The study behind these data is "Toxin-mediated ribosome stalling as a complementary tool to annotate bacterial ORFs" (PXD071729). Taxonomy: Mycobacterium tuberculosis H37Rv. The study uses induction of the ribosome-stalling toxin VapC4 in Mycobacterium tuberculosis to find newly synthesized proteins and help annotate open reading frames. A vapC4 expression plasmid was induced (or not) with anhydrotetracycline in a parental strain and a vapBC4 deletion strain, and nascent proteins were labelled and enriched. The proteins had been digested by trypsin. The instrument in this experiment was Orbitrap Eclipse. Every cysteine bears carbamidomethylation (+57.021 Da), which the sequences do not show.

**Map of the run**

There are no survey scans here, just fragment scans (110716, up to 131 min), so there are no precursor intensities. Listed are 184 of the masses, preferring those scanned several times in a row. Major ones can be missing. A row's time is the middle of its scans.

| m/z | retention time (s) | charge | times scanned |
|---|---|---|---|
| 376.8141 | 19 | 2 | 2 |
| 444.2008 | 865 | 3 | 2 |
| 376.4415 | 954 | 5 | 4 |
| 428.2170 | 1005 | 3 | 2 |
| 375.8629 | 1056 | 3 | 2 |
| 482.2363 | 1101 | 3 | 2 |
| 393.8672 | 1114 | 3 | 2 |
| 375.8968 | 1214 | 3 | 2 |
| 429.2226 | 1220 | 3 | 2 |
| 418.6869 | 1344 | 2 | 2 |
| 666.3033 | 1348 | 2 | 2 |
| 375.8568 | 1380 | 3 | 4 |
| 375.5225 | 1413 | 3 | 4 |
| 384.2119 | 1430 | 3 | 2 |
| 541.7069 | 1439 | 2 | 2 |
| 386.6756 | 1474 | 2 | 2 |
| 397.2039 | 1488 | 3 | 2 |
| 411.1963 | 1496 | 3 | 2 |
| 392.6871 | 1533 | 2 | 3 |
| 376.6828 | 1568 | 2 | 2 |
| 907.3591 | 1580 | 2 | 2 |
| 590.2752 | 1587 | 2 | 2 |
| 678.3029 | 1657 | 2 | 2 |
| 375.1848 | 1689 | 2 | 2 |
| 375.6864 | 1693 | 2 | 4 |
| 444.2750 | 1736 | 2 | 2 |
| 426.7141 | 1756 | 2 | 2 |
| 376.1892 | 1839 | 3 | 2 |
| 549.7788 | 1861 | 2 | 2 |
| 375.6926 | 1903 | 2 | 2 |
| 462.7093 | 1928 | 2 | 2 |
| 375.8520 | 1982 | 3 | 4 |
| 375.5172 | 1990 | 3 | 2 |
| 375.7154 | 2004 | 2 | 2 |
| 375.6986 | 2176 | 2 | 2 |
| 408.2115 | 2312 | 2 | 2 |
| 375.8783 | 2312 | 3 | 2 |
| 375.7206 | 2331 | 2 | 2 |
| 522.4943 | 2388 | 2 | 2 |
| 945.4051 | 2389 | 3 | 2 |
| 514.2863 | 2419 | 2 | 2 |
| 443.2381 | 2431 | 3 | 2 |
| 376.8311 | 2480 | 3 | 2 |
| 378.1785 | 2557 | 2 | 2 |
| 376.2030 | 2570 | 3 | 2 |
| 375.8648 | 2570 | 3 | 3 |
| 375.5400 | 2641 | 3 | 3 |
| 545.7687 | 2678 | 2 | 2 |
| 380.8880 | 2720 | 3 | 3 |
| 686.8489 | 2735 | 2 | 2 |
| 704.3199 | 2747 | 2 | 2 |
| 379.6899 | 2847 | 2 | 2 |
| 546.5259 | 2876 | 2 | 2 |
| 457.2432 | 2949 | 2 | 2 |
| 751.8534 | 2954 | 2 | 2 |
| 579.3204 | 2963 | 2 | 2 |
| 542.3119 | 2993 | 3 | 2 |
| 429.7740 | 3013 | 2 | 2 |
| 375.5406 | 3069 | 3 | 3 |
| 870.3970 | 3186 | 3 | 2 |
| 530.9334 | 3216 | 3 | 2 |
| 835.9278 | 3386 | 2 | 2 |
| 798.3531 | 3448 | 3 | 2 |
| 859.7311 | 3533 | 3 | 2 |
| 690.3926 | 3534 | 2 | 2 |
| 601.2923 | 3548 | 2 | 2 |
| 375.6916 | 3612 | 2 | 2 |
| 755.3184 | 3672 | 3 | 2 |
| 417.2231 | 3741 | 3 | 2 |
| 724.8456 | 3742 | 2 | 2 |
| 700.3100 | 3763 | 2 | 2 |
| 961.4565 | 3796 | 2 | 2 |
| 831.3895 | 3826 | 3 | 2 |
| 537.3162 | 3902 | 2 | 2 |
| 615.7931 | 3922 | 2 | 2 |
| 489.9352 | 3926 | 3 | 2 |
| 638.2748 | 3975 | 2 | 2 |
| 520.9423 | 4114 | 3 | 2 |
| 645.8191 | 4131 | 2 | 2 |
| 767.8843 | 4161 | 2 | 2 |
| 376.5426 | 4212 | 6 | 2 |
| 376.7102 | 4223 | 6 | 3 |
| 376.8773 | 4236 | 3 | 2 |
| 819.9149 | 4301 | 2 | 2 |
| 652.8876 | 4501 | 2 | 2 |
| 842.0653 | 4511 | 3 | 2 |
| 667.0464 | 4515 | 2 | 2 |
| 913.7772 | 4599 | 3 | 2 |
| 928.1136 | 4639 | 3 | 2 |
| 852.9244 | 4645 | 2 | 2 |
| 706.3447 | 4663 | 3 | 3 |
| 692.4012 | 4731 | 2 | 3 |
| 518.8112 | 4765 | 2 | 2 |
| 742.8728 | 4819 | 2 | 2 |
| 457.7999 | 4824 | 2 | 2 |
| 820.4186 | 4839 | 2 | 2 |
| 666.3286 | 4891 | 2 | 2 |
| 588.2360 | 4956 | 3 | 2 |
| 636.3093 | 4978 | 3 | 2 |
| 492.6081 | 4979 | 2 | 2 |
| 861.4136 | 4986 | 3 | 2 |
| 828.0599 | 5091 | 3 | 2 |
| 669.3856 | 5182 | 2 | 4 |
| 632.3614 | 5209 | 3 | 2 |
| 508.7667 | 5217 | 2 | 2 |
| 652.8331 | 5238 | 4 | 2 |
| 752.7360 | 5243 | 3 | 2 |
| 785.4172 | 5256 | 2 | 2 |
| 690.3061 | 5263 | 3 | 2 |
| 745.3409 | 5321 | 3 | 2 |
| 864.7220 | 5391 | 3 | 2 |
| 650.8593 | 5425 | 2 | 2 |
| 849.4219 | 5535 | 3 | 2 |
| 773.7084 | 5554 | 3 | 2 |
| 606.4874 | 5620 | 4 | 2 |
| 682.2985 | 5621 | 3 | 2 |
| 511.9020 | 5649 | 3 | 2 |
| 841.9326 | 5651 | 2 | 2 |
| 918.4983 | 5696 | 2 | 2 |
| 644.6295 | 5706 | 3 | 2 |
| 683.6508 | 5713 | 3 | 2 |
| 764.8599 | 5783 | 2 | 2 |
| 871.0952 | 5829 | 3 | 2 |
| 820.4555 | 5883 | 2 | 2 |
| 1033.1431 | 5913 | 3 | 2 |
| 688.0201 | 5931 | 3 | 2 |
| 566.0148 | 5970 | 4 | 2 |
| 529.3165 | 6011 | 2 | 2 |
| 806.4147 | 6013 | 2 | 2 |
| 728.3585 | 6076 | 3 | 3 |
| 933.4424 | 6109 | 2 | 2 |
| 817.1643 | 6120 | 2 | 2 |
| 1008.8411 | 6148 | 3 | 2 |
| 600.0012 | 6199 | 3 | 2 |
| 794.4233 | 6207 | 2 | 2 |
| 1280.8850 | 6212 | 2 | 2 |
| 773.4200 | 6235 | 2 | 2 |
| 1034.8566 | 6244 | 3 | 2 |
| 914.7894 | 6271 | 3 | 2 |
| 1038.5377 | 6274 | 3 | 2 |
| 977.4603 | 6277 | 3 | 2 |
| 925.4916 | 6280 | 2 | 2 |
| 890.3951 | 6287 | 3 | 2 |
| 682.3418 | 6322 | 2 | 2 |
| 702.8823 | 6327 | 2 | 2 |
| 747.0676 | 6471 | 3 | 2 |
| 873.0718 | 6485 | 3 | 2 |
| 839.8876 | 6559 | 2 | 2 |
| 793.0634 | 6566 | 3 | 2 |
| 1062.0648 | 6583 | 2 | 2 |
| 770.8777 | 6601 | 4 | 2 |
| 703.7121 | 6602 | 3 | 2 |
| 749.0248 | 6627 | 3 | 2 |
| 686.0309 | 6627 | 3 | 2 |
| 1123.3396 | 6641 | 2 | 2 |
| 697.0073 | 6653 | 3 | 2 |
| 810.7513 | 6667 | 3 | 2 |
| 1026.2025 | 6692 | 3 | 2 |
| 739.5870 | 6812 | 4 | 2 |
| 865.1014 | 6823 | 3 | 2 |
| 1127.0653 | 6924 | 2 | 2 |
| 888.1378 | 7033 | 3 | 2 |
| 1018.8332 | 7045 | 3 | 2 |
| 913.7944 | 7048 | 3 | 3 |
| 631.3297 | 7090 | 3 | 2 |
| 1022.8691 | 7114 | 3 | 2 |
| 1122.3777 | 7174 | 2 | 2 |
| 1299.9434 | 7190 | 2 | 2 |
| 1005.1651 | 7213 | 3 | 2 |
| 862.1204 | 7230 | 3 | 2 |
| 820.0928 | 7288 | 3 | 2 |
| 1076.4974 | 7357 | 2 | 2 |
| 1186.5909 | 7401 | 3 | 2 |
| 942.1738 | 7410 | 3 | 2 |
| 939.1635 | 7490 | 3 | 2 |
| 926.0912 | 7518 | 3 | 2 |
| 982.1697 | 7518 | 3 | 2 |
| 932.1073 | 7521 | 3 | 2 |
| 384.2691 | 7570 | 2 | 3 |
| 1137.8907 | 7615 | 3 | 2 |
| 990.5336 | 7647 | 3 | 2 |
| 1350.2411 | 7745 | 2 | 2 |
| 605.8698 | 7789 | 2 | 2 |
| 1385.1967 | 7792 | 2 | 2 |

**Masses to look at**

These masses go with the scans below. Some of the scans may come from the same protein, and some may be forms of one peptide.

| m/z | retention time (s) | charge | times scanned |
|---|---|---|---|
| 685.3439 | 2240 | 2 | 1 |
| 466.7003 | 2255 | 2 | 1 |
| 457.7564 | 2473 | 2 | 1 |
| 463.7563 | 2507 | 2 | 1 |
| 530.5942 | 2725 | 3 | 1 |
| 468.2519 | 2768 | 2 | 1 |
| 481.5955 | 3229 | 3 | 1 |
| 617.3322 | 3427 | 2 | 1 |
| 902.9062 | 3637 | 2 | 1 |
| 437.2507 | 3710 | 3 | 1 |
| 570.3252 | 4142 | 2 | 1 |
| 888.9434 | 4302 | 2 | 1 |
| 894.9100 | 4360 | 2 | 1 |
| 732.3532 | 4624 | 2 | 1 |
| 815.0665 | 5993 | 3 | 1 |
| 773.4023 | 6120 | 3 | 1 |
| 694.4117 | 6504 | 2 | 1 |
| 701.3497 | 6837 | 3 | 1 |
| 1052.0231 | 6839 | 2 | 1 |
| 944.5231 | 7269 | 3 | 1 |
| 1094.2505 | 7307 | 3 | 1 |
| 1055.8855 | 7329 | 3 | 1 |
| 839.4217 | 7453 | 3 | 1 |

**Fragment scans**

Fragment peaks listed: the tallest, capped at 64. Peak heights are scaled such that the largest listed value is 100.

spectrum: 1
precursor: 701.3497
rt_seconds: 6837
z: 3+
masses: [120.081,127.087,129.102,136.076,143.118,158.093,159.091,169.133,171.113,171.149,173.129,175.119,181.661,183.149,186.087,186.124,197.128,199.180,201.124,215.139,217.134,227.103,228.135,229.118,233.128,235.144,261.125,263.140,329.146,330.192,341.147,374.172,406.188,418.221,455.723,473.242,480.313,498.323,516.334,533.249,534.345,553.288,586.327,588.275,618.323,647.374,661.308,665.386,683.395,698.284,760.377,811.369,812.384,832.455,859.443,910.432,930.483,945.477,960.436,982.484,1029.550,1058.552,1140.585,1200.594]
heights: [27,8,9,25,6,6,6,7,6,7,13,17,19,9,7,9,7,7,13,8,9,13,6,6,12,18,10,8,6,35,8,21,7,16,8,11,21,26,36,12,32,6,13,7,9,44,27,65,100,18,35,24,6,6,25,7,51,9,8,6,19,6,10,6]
Explained peaks: 136.076 (imm Y), 158.093 (y1-NH3), 159.091 (imm W), 175.119 (y1), 235.144 (a2), 263.140 (b2), 341.147 (int PEN), 418.221 (y3), 533.249 (y4), 661.308 (y5), 698.284 (int PEMPEN), 760.377 (y6), 859.443 (y7), 930.483 (y8), 1029.550 (y9)
First choice: VYPEMPENLVAVVQDGWR
P(correct): 0.99
Alternatives: none
Source protein: Conserved protein (Rv0074, O53619)

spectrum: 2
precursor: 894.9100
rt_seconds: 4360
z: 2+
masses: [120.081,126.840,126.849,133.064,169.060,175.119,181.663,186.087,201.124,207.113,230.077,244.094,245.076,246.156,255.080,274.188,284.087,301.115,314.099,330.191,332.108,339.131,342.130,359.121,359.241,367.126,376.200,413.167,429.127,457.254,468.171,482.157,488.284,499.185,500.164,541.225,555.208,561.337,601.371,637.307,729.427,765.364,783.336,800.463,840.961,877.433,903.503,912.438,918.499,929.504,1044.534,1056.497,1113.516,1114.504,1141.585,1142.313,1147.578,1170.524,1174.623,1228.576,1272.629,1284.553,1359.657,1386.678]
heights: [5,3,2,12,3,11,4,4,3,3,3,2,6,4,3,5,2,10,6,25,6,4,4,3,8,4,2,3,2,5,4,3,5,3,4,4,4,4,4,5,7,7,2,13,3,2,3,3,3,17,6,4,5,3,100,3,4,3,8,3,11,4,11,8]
Explained peaks: 169.060 (b2-NH3), 175.119 (y1), 186.087 (b2), 230.077 (int ND), 245.076 (int DE), 246.156 (y2), 284.087 (b3-NH3), 301.115 (b3), 314.099 (int DES-H2O), 332.108 (int DES), 342.130 (int PDE), 359.121 (int NDE), 359.241 (y3), 413.167 (int PDEA), 488.284 (y4), 500.164 (b5-NH3), 541.225 (int PDEAQ), 601.371 (y5), 729.427 (y6), 800.463 (y7), 929.504 (y8), 1044.534 (y9), 1141.585 (y10), 1272.629 (y11), 1359.657 (y12)
First choice: ANDESMPDEAQLELAR
P(correct): 0.99
Alternatives: none
Source protein: Phenolphthiocerol/phthiocerol polyketide synthase subunit C (ppsC, P96202)

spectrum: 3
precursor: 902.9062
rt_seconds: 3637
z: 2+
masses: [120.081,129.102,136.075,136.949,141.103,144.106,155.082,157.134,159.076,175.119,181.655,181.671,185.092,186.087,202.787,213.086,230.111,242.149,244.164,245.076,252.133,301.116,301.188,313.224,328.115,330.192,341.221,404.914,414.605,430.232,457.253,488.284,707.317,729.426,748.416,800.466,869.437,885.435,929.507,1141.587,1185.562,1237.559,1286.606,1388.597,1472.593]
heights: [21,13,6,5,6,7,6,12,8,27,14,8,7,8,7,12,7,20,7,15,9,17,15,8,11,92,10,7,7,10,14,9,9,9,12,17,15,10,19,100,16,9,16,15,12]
Against scan 2, the neutral mass is about 15.99 Da heavier. Shared peaks include that scan's b2, b3, y1, y4, y6, y7, y8 and y10.
Explained peaks: 175.119 (y1), 186.087 (b2), 301.116 (b3), 488.284 (y4), 729.426 (y6), 800.466 (y7), 929.507 (y8), 1141.587 (y10)
First choice: ANDESM[+15.9949]PDEAQLELAR
P(correct): 0.99
Alternatives: none
Source protein: Phenolphthiocerol/phthiocerol polyketide synthase subunit C (ppsC, P96202)

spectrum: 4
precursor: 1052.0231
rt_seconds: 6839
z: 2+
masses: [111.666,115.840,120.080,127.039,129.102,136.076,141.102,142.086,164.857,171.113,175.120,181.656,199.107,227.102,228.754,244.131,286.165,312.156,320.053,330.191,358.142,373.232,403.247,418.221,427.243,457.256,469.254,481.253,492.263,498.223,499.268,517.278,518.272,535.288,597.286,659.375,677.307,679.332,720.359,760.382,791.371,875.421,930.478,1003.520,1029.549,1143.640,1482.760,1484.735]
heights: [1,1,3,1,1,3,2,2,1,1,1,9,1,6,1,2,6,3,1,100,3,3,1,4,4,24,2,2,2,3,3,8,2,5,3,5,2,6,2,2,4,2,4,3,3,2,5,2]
Explained peaks: 136.076 (imm Y), 175.120 (y1), 418.221 (y3), 760.382 (y6), 930.478 (y8), 1029.549 (y9), 1482.760 (y13)
First choice: VYPEMPENLVAVVQDGWR via the M+1 peak
P(correct): 0.85
Alternatives: none
Source protein: Conserved protein (Rv0074, O53619)

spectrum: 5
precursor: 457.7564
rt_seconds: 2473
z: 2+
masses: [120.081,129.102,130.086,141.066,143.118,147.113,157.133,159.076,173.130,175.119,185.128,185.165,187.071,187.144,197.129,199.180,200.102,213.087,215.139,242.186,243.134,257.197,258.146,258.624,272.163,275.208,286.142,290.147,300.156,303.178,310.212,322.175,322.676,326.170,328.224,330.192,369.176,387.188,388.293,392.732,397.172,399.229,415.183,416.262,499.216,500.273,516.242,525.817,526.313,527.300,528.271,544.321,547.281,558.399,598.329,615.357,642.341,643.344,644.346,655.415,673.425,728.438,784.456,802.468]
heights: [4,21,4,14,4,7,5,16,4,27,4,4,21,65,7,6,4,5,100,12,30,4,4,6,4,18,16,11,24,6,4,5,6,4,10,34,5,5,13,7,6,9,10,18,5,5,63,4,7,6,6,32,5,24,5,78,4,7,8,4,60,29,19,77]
Explained peaks: 159.076 (a2), 175.119 (y1), 187.071 (b2), 272.163 (a3), 300.156 (b3), 303.178 (y2), 416.262 (y3), 526.313 (y4-H2O), 544.321 (y4), 598.329 (y5-NH3), 615.357 (y5), 728.438 (y6)
First choice: GEIAQLQR
P(correct): 0.99
Alternatives: none
Source protein: Trehalose import ATP-binding protein SugC (sugC, P9WQI3)
Probable second peptide in the scan: IEDGLLKK, charge 2, m/z 458.28; its peaks: 147.113 (y1), 243.134 (b2), 275.208 (y2), 388.293 (y3), 415.183 (b4), 528.271 (b5), 558.399 (y5), 673.425 (y6), 802.468 (y7)

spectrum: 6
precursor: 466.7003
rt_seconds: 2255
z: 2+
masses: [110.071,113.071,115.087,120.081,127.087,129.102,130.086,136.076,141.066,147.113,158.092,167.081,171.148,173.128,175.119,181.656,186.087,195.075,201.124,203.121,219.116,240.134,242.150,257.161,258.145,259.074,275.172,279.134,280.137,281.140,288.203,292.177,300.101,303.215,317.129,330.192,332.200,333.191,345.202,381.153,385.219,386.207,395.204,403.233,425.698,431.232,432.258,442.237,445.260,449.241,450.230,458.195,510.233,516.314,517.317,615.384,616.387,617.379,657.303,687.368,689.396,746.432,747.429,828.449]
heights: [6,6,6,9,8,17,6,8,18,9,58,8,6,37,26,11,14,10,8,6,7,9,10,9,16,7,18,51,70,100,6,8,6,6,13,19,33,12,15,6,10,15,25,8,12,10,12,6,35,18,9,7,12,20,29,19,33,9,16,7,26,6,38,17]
Explained peaks: 120.081 (imm F), 136.076 (imm Y), 158.092 (y1-NH3), 175.119 (y1), 259.074 (b2-NH3), 395.204 (y3), 458.195 (p-NH3(2+)), 510.233 (y4), 657.303 (y5)
First choice: QM[+15.9949]FDGYR
P(correct): 0.98
Alternatives: none
Source protein: Conserved protein (Rv0074, O53619)
Probable second peptide in the scan: NAMVLQQK, charge 2, m/z 466.26; its peaks: 147.113 (y1), 186.087 (b2), 275.172 (y2), 317.129 (b3), 403.233 (y3), 516.314 (y4), 615.384 (y5)

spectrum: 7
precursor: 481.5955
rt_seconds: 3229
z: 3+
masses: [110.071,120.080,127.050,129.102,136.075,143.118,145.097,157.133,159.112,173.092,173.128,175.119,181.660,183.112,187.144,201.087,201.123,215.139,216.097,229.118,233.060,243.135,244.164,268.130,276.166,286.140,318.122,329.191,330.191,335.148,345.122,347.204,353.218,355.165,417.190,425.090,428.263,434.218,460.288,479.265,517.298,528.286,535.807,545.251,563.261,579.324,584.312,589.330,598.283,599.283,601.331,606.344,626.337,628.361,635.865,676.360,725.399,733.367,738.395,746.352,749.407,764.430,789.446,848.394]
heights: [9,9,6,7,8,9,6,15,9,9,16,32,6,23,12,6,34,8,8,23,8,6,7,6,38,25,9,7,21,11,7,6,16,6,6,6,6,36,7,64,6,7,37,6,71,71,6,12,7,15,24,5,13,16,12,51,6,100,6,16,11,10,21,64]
Explained peaks: 175.119 (y1), 268.130 (b3-H2O), 286.140 (b3), 329.191 (y3), 355.165 (b4-H2O), 479.265 (y9(2+)), 535.807 (y10(2+)), 579.324 (y11(2+)), 626.337 (y6-NH3), 635.865 (y12(2+)), 725.399 (y7-NH3)
First choice: GDLSISQVSARPGR
P(correct): 0.90
Alternatives: none
Source protein: Conserved protein (Rv0074, O53619)
Probable second peptide in the scan: LDGLEVCR, charge 2, m/z 481.24; its peaks: 229.118 (b2), 335.148 (y2), 434.218 (y3), 563.261 (y4), 733.367 (y6), 848.394 (y7)

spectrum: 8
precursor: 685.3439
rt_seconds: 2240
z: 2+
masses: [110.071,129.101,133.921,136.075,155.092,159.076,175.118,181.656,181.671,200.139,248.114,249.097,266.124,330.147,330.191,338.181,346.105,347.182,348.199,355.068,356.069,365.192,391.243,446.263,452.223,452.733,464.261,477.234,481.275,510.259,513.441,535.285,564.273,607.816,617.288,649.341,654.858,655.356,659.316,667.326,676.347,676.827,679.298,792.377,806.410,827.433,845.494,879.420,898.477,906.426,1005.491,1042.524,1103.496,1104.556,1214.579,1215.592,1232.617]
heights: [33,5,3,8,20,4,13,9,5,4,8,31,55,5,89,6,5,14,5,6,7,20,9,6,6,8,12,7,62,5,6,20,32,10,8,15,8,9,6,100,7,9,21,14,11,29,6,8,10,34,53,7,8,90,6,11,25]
Explained peaks: 110.071 (imm H), 159.076 (int AS), 175.118 (y1), 248.114 (b2-H2O), 249.097 (b2-NH3), 266.124 (b2), 347.182 (b3-H2O), 365.192 (b3), 464.261 (b4), 564.273 (y6), 676.827 (p-NH3(2+)), 679.298 (y7), 792.377 (y8), 806.410 (b7), 906.426 (y9), 1005.491 (y10), 1104.556 (y11), 1215.592 (y12-NH3), 1232.617 (y12)
First choice: HQVVNLDSSGASR
P(correct): 0.99
Alternatives: none
Source protein: Phenolphthiocerol/phthiocerol polyketide synthase subunit C (ppsC, P96202)

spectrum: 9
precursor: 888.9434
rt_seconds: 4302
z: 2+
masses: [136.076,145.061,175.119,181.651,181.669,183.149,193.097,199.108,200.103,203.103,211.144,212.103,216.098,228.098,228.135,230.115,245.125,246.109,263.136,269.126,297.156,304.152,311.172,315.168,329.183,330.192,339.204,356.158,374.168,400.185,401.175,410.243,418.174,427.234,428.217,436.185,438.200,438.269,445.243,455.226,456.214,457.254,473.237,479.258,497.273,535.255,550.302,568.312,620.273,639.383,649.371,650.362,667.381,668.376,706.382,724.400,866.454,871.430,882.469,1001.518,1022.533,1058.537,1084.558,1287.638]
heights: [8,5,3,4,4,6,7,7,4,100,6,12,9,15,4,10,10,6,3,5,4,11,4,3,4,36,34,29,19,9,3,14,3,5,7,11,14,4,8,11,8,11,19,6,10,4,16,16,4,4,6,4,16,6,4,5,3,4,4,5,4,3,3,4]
Explained peaks: 136.076 (imm Y), 145.061 (b2), 183.149 (int PL-CO), 199.108 (int TP), 200.103 (int QA), 203.103 (y2), 211.144 (int PL), 212.103 (int TQ-H2O), 216.098 (int NT), 228.098 (b3-H2O), 228.135 (int QV), 230.115 (int TQ), 246.109 (b3), 304.152 (y3), 311.172 (int TQV-H2O), 315.168 (int SAVG), 329.183 (int TQV), 339.204 (int PLQ), 356.158 (b4-H2O), 374.168 (b4), 400.185 (y4-H2O), 410.243 (int PLQA), 436.185 (int GYNT), 438.269 (int QVPL), 445.243 (a5), 455.226 (b5-H2O), 456.214 (b5-NH3), 473.237 (b5), 497.273 (int PLQAS), 568.312 (int PLQASA), 620.273 (y6-H2O), 882.469 (b9), 1022.533 (b11-H2O)
First choice: SGTQVPLQASAVGYNTPS
P(correct): 0.90
Alternatives: none
Source protein: Conserved protein (Rv0074, O53619)

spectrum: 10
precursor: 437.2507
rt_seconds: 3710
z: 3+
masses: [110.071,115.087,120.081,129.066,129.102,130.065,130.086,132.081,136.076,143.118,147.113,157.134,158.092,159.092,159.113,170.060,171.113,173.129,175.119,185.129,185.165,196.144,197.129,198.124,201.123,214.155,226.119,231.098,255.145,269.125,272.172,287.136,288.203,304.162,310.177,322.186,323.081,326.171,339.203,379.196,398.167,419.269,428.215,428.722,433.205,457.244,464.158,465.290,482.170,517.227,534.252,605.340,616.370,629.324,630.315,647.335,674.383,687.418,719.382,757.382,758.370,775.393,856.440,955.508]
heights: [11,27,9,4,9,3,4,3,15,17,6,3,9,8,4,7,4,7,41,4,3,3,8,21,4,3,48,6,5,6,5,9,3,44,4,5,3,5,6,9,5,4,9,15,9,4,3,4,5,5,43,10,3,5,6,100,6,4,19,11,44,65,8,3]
Explained peaks: 110.071 (imm H), 136.076 (imm Y), 143.118 (a2), 158.092 (y1-NH3), 171.113 (b2), 175.119 (y1), 255.145 (y2-NH3), 272.172 (y2), 428.722 (y7(2+)), 605.340 (y5), 719.382 (y6), 856.440 (y7), 955.508 (y8)
First choice: AVLAVHNGYIPR
P(correct): 0.99
Alternatives: none
Source protein: Phenolphthiocerol/phthiocerol polyketide synthase subunit C (ppsC, P96202)

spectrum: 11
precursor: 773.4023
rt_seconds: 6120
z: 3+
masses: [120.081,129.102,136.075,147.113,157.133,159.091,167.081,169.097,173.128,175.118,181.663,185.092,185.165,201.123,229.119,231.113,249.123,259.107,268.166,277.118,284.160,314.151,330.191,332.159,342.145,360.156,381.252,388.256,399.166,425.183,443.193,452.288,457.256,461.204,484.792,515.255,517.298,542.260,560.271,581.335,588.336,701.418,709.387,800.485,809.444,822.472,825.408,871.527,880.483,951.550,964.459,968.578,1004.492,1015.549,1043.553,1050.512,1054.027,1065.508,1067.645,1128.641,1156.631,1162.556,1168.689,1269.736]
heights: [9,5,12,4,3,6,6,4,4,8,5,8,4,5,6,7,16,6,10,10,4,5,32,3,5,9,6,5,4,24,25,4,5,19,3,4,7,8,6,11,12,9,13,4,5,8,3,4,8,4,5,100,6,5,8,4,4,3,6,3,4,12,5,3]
Explained peaks: 120.081 (imm F), 136.075 (imm Y), 175.118 (y1), 581.335 (b5), 809.444 (b7), 880.483 (b8), 964.459 (y10), 1015.549 (a9), 1043.553 (b9), 1065.508 (y11), 1128.641 (a10), 1156.631 (b10), 1162.556 (y12)
First choice: LRPVDLDAYIPTGNSANFAAGR
P(correct): 0.90
Alternatives: none
Source protein: Phenolphthiocerol/phthiocerol polyketide synthase subunit C (ppsC, P96202)
Probable second peptide in the scan: EFTTVPAVLAEQLK, charge 2, m/z 773.43; its peaks: 147.113 (y1), 277.118 (b2), 388.256 (y3), 517.298 (y4), 588.336 (y5), 701.418 (y6), 800.485 (y7), 871.527 (y8), 968.578 (y9), 1067.645 (y10), 1168.689 (y11), 1269.736 (y12)

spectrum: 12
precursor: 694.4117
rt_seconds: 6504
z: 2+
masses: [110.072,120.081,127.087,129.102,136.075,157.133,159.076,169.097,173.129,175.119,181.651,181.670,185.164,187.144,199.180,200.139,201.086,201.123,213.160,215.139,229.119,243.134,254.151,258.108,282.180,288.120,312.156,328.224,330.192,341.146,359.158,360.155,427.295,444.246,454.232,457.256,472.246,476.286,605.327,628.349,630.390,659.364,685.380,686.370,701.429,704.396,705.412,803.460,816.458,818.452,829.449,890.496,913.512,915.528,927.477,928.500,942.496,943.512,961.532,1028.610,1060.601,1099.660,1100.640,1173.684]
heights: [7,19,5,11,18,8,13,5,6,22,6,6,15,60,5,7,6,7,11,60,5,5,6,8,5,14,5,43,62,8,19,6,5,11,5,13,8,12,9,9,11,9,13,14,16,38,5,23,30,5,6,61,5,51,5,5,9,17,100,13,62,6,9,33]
Explained peaks: 159.076 (int AS), 173.129 (int TV-CO), 175.119 (y1), 185.164 (int LV-CO), 187.144 (a2), 201.123 (int TV), 213.160 (int LV), 215.139 (b2), 229.119 (int VE), 328.224 (b3), 427.295 (b4), 476.286 (y4), 605.327 (y5), 704.396 (y6), 803.460 (y7), 890.496 (y8), 961.532 (y9), 1060.601 (y10), 1173.684 (y11)
First choice: TLLVASVVETVTR
P(correct): 0.99
Alternatives: none
Source protein: Phenolphthiocerol/phthiocerol polyketide synthase subunit C (ppsC, P96202)

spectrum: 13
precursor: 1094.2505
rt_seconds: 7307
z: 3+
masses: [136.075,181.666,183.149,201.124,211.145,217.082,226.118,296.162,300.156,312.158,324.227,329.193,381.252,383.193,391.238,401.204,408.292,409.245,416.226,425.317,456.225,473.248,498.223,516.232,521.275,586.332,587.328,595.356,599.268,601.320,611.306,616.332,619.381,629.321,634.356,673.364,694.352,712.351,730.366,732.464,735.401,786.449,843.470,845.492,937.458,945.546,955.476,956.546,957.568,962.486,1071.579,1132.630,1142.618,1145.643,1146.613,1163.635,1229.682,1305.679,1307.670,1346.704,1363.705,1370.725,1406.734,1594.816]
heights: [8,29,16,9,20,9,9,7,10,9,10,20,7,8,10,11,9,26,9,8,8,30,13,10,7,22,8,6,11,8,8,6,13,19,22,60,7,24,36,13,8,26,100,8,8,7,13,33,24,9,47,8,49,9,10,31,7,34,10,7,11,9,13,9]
Explained peaks: 136.075 (imm Y), 183.149 (int IP-CO), 201.124 (int IS), 211.145 (int IP), 217.082 (b2), 226.118 (int PQ), 296.162 (int PPT), 300.156 (int LAD), 312.158 (b3-H2O), 324.227 (int IPI), 329.193 (y3), 383.193 (b4-H2O), 401.204 (b4), 409.245 (int PPTI), 416.226 (y4), 456.225 (y5-NH3), 473.248 (y5), 498.223 (b5-H2O), 516.232 (b5), 521.275 (int PQPPT), 586.332 (y6), 601.320 (a6), 611.306 (b6-H2O), 619.381 (int PPTIPI), 629.321 (b6), 634.356 (int PQPPTI), 673.364 (y7), 712.351 (b7-H2O), 730.366 (b7), 786.449 (y8), 843.470 (y9), 937.458 (b9-H2O), 955.476 (b9), 956.546 (y10), 1071.579 (y11), 1142.618 (y12), 1163.635 (y23(2+)), 1305.679 (y13), 1363.705 (b13), 1406.734 (y14), 1594.816 (y16)
First choice: SELADLTPQPPTIPIISTTYADLGISLGSGPR
P(correct): 0.99
Alternatives: none
Source protein: Phenolphthiocerol/phthiocerol polyketide synthase subunit C (ppsC, P96202)

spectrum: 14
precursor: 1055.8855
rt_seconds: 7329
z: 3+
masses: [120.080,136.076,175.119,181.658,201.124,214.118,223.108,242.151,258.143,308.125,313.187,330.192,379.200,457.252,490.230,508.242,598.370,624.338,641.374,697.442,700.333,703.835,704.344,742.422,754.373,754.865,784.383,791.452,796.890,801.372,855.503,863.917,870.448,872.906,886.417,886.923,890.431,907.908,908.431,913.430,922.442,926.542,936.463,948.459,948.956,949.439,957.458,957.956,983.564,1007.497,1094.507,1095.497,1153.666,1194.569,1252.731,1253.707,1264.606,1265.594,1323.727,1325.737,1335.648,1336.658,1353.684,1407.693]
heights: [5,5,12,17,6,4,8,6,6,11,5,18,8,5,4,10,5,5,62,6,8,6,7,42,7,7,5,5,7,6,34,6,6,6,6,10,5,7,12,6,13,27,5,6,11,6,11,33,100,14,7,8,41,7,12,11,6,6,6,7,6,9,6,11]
Explained peaks: 136.076 (imm Y), 175.119 (y1), 201.124 (int VT), 214.118 (int AAA), 223.108 (a2), 242.151 (int VAA), 258.143 (int GVT), 308.125 (b3), 313.187 (int VAAA), 490.230 (b5-H2O), 508.242 (b5), 624.338 (y6-NH3), 641.374 (y6), 742.422 (y7), 801.372 (b16(2+)), 855.503 (y8), 886.417 (b18(2+)), 886.923 (b18(2+) iso1), 890.431 (b9), 926.542 (y9), 948.459 (b20-H2O(2+)), 948.956 (b20-H2O(2+) iso1), 957.458 (b20(2+)), 983.564 (y10), 1153.666 (y12), 1252.731 (y13)
First choice: SYGVTPDAVIGHSMGEVAAAVVAGALTPAQGLR
P(correct): 0.90
Alternatives: none
Source protein: Phenolphthiocerol/phthiocerol polyketide synthase subunit C (ppsC, P96202)

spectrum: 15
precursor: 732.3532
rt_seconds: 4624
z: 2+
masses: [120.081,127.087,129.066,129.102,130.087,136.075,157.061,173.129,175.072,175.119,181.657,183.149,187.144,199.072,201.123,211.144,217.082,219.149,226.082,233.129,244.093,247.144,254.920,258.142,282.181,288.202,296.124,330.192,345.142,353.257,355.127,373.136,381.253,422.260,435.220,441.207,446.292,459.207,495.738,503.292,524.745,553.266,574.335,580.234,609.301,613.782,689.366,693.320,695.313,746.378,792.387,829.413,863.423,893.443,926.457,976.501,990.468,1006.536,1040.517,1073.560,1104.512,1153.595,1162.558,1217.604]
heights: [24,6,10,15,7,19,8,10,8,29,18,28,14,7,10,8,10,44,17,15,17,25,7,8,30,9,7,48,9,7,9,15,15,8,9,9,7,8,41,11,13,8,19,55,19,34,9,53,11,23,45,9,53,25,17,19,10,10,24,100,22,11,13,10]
Explained peaks: 157.061 (b2-H2O), 175.072 (b2), 175.119 (y1), 244.093 (b3-H2O), 282.181 (int PIA), 373.136 (b4-H2O), 381.253 (int PIAV), 580.234 (y5), 693.320 (y6), 792.387 (y7), 863.423 (y8), 976.501 (y9), 1073.560 (y10)
First choice: SSSEPIAVIGMGCR
P(correct): 0.99
Alternatives: none
Source protein: Phenolphthiocerol/phthiocerol polyketide synthase subunit C (ppsC, P96202)
Probable second peptide in the scan: FVLGGPM[+15.9949]GDAGLTGR, charge 2, m/z 732.37; its peaks: 247.144 (b2), 503.292 (y5), 574.335 (y6), 746.378 (y8), 990.468 (y10), 1104.512 (y12), 1217.604 (y13)

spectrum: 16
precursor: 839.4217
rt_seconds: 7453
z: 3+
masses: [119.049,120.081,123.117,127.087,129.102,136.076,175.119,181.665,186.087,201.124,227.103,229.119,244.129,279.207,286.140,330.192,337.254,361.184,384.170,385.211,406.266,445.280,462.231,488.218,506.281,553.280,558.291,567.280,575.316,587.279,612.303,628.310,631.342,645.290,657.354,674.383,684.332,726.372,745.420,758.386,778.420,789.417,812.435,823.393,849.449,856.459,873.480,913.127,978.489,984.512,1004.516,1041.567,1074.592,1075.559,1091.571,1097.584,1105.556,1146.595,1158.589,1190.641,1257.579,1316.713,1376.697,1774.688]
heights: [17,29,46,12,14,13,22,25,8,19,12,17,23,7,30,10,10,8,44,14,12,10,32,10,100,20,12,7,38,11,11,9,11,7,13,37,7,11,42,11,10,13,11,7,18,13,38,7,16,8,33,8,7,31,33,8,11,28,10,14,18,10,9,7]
Explained peaks: 175.119 (y1), 186.087 (int NA), 201.124 (a2), 229.119 (b2), 286.140 (b3), 361.184 (y3), 385.211 (b4), 462.231 (y4), 488.218 (int EMIN), 558.291 (y5-NH3), 575.316 (y5), 645.290 (b6), 657.354 (y6-NH3), 674.383 (y6), 745.420 (y7), 856.459 (y8-NH3), 873.480 (y8), 1004.516 (y9), 1075.559 (y10), 1146.595 (y11), 1257.579 (b12)
First choice: DLGVEMINAEQGLAAMQAVLTADR
P(correct): 0.99
Alternatives: none
Source protein: Phenolphthiocerol/phthiocerol polyketide synthase subunit C (ppsC, P96202)

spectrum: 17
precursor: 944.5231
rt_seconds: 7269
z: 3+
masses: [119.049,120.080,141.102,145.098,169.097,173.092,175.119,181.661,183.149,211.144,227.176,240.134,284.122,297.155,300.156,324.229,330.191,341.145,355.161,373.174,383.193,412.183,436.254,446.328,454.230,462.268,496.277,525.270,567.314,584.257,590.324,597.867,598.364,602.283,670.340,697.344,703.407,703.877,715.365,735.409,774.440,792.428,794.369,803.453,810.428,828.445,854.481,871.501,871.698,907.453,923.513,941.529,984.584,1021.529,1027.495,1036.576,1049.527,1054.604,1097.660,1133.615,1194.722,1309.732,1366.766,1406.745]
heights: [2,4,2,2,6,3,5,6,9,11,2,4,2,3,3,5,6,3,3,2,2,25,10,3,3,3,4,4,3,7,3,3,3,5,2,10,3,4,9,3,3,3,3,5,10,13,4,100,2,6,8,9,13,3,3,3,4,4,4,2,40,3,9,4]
Explained peaks: 141.102 (int PA-CO), 145.098 (a2), 169.097 (int PA), 173.092 (b2), 175.119 (y1), 183.149 (int PL-CO), 211.144 (int PL), 227.176 (int LL), 240.134 (int PAA), 284.122 (b3-H2O), 297.155 (int PAAG), 324.229 (int PLL), 341.145 (int GDPA), 355.161 (b4-H2O), 373.174 (b4), 383.193 (int IGDP), 412.183 (int PAAGD), 436.254 (y8(2+)), 462.268 (y4), 584.257 (b7-H2O), 590.324 (y5), 597.867 (y11(2+)), 598.364 (y11(2+) iso1), 602.283 (b7), 697.344 (b8-H2O), 703.407 (y6), 715.365 (b8), 774.440 (y7), 803.453 (y16(2+)), 810.428 (b9-H2O), 828.445 (b9), 854.481 (y8-NH3), 871.501 (y8), 923.513 (b10-H2O), 941.529 (b10), 984.584 (y9), 1054.604 (b11), 1097.660 (y10), 1194.722 (y11), 1309.732 (y12), 1366.766 (y13)
First choice: TAEATGALLLIGDPAAGDPLLPALQSSLR
P(correct): 0.99
Alternatives: none
Source protein: Phenolphthiocerol/phthiocerol polyketide synthase subunit C (ppsC, P96202)

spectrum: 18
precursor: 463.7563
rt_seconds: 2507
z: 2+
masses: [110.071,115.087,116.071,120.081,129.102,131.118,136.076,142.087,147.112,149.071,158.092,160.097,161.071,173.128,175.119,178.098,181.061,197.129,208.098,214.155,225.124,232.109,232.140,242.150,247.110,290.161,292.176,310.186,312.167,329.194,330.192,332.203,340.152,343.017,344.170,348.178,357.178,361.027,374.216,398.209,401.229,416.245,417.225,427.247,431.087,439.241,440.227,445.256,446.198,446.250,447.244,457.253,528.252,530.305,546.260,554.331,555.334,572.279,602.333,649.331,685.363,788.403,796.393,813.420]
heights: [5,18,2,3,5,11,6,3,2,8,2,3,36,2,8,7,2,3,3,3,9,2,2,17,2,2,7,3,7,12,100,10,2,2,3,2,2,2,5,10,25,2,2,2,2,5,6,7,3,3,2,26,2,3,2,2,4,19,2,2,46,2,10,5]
Explained peaks: 158.092 (y1-NH3), 175.119 (y1), 214.155 (a2), 225.124 (b2-NH3), 232.140 (y2), 242.150 (b2), 312.167 (y3-NH3), 329.194 (y3), 357.178 (int QID), 398.209 (y7-H2O(2+)), 439.241 (y4-H2O), 440.227 (y4-NH3), 457.253 (y4), 572.279 (y5), 685.363 (y6), 796.393 (y7-NH3), 813.420 (y7)
First choice: LQIDQPGR
P(correct): 0.99
Alternatives: none
Source protein: Phenolphthiocerol/phthiocerol polyketide synthase subunit C (ppsC, P96202)

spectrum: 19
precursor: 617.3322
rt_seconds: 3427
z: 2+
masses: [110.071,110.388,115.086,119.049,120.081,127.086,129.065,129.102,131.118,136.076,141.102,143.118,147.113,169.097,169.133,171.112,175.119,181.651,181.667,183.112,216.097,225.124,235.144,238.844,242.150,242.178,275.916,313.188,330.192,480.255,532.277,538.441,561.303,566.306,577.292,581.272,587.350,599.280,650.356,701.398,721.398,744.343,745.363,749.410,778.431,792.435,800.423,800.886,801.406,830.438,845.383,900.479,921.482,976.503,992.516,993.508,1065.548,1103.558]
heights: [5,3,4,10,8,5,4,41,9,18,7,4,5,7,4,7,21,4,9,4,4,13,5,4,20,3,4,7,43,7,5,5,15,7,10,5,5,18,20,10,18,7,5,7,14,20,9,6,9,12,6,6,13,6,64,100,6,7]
Explained peaks: 136.076 (imm Y), 175.119 (y1), 225.124 (b2-NH3), 242.150 (b2), 313.188 (b3), 480.255 (y4), 650.356 (y6), 721.398 (y7), 792.435 (y8), 921.482 (y9), 992.516 (y10), 1103.558 (y11-NH3)
First choice: LQAEAAGIAYAR
P(correct): 0.99
Alternatives: none
Source protein: Coproporphyrin III ferrochelatase (hemZ, A0A655CPF7)

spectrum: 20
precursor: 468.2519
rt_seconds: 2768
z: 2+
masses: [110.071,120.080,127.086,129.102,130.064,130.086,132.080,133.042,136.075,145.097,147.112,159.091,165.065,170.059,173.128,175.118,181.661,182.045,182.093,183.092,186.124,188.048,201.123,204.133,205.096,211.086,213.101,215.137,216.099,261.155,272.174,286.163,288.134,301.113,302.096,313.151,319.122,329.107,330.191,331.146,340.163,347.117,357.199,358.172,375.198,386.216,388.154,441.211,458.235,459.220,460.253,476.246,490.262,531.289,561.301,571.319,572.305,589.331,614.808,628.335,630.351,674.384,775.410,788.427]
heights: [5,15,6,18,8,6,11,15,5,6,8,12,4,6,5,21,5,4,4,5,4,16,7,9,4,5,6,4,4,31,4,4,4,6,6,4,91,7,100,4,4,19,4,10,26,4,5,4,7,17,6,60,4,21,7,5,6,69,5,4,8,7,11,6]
Explained peaks: 120.080 (imm F), 175.118 (y1), 205.096 (b2), 288.134 (b3-H2O), 357.199 (y7-H2O(2+)), 458.235 (b5-H2O), 460.253 (y4), 476.246 (b5), 531.289 (y5), 628.335 (b7-H2O), 630.351 (y6), 788.427 (y8)
First choice: FGTVAAVDR
P(correct): 0.99
Alternatives: none
Source protein: Phenolphthiocerol/phthiocerol polyketide synthase subunit C (ppsC, P96202)
Probable second peptide in the scan: CWITNGGK, charge 2, m/z 468.22; its peaks: 147.112 (y1), 204.133 (y2), 261.155 (y3), 347.117 (b2), 375.198 (y4), 589.331 (y6), 775.410 (y7)

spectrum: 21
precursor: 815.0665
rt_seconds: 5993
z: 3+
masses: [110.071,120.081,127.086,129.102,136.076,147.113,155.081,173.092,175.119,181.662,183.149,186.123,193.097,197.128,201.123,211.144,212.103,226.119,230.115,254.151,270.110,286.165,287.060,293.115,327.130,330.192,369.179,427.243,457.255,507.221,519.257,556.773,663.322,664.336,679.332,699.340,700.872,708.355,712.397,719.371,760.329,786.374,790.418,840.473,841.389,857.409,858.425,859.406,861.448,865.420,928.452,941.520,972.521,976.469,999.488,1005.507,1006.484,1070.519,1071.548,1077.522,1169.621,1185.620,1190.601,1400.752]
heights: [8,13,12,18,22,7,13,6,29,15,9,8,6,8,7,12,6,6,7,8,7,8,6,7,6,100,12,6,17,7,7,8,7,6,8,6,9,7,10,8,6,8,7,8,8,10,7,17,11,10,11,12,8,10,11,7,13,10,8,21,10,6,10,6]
Explained peaks: 110.071 (imm H), 120.081 (imm F), 175.119 (y1), 212.103 (int TGA-H2O), 230.115 (int TGA), 556.773 (b11-H2O(2+)), 699.340 (y6), 760.329 (b7), 786.374 (y7), 841.389 (b8-H2O), 857.409 (y8), 859.406 (b8), 928.452 (y9), 999.488 (y10), 1070.519 (y11)
First choice: HGFTSTEVLTGATAAAAASCGLGHR
P(correct): 0.90
Alternatives: none
Source protein: Conserved protein (Rv0074, O53619)

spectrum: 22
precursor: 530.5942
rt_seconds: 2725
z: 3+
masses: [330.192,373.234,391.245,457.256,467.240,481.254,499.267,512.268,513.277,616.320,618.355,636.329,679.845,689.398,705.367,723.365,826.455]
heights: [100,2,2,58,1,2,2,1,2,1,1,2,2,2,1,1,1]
Explained peaks: 618.355 (y6), 636.329 (y12(2+)), 679.845 (y13(2+)), 689.398 (y7), 723.365 (y14(2+)), 826.455 (y8)
First choice: SGSSGWTTHATATVAR
P(correct): 0.90
Alternatives: none
Source protein: Phenolphthiocerol/phthiocerol polyketide synthase subunit C (ppsC, P96202)

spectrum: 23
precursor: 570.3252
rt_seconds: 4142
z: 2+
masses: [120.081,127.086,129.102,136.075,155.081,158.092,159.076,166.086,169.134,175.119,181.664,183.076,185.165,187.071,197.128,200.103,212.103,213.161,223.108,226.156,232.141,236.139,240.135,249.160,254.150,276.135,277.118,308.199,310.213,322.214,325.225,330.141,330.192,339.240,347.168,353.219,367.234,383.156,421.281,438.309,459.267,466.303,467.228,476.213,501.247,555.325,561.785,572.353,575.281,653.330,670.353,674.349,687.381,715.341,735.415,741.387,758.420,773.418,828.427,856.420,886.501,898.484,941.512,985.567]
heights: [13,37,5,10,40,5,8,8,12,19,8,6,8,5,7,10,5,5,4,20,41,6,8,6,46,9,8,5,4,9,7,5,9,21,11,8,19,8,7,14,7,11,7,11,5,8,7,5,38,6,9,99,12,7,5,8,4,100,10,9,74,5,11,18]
Explained peaks: 127.086 (a2), 155.081 (b2), 158.092 (y1-NH3), 169.134 (int PV-CO), 175.119 (y1), 185.165 (int VL-CO), 197.128 (int PV), 213.161 (int VL), 226.156 (a3), 232.141 (y2), 236.139 (b3-H2O), 254.150 (b3), 310.213 (int PVL), 330.141 (y3-NH3), 339.240 (a4), 347.168 (y3), 367.234 (b4), 438.309 (a5), 466.303 (b5), 476.213 (y4), 575.281 (y5), 674.349 (y6), 773.418 (y7), 886.501 (y8), 985.567 (y9)
First choice: GPVLVVVEDGR
P(correct): 0.99
Alternatives: none
Source protein: Conserved protein (Rv0074, O53619)
Probable second peptide in the scan: AQIIVDYYR, charge 2, m/z 570.81; its peaks: 200.103 (b2), 501.247 (y3), 715.341 (y5), 828.427 (y6), 941.512 (y7)

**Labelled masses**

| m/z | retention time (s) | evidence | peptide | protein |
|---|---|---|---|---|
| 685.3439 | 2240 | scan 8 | HQVVNLDSSGASR | ppsC |
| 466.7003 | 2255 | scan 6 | QM[+15.9949]FDGYR | Conserved protein (O53619) |
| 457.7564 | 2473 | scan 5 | GEIAQLQR | sugC |
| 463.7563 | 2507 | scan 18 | LQIDQPGR | ppsC |
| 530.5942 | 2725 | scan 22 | SGSSGWTTHATATVAR | ppsC |
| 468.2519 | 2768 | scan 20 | FGTVAAVDR | ppsC |
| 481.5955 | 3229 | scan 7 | GDLSISQVSARPGR | Conserved protein (O53619) |
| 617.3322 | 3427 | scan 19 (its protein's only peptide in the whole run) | LQAEAAGIAYAR | hemZ (rests on one peptide) |
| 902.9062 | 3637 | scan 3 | ANDESM[+15.9949]PDEAQLELAR | ppsC |
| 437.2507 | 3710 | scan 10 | AVLAVHNGYIPR | ppsC |
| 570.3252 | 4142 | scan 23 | GPVLVVVEDGR | Conserved protein (O53619) |
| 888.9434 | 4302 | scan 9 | SGTQVPLQASAVGYNTPS | Conserved protein (O53619) |
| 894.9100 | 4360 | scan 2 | ANDESMPDEAQLELAR | ppsC |
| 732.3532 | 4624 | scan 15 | SSSEPIAVIGMGCR | ppsC |
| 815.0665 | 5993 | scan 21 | HGFTSTEVLTGATAAAAASCGLGHR | Conserved protein (O53619) |
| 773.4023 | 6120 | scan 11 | LRPVDLDAYIPTGNSANFAAGR | ppsC |
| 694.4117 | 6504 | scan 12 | TLLVASVVETVTR | ppsC |
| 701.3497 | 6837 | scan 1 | VYPEMPENLVAVVQDGWR | Conserved protein (O53619) |
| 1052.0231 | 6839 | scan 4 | VYPEMPENLVAVVQDGWR via the M+1 peak | Conserved protein (O53619) |
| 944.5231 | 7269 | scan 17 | TAEATGALLLIGDPAAGDPLLPALQSSLR | ppsC |
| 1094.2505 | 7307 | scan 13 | SELADLTPQPPTIPIISTTYADLGISLGSGPR | ppsC |
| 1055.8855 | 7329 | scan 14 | SYGVTPDAVIGHSMGEVAAAVVAGALTPAQGLR | ppsC |
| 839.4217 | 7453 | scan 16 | DLGVEMINAEQGLAAMQAVLTADR | ppsC |

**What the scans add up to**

- Scans 1, 4, 6, 7, 9, 21 and 23: 6 peptides of Conserved protein (Rv0074, O53619). These scans cover residues 2-15, 22-28, 32-42, 279-296, 335-359 and 394-411 of its 411 residues.
- Scans 2, 3, 8, 10, 11, 12, 13, 14, 15, 16, 17, 18, 20 and 22: 13 peptides of Phenolphthiocerol/phthiocerol polyketide synthase subunit C (ppsC, P96202). These scans cover residues 32-45, 171-192, 397-408, 532-540, 648-680, 775-806, 1030-1045, 1243-1271, 1308-1323, 1326-1338, 1444-1456, 1461-1468 and 1989-2012 of its 2188 residues.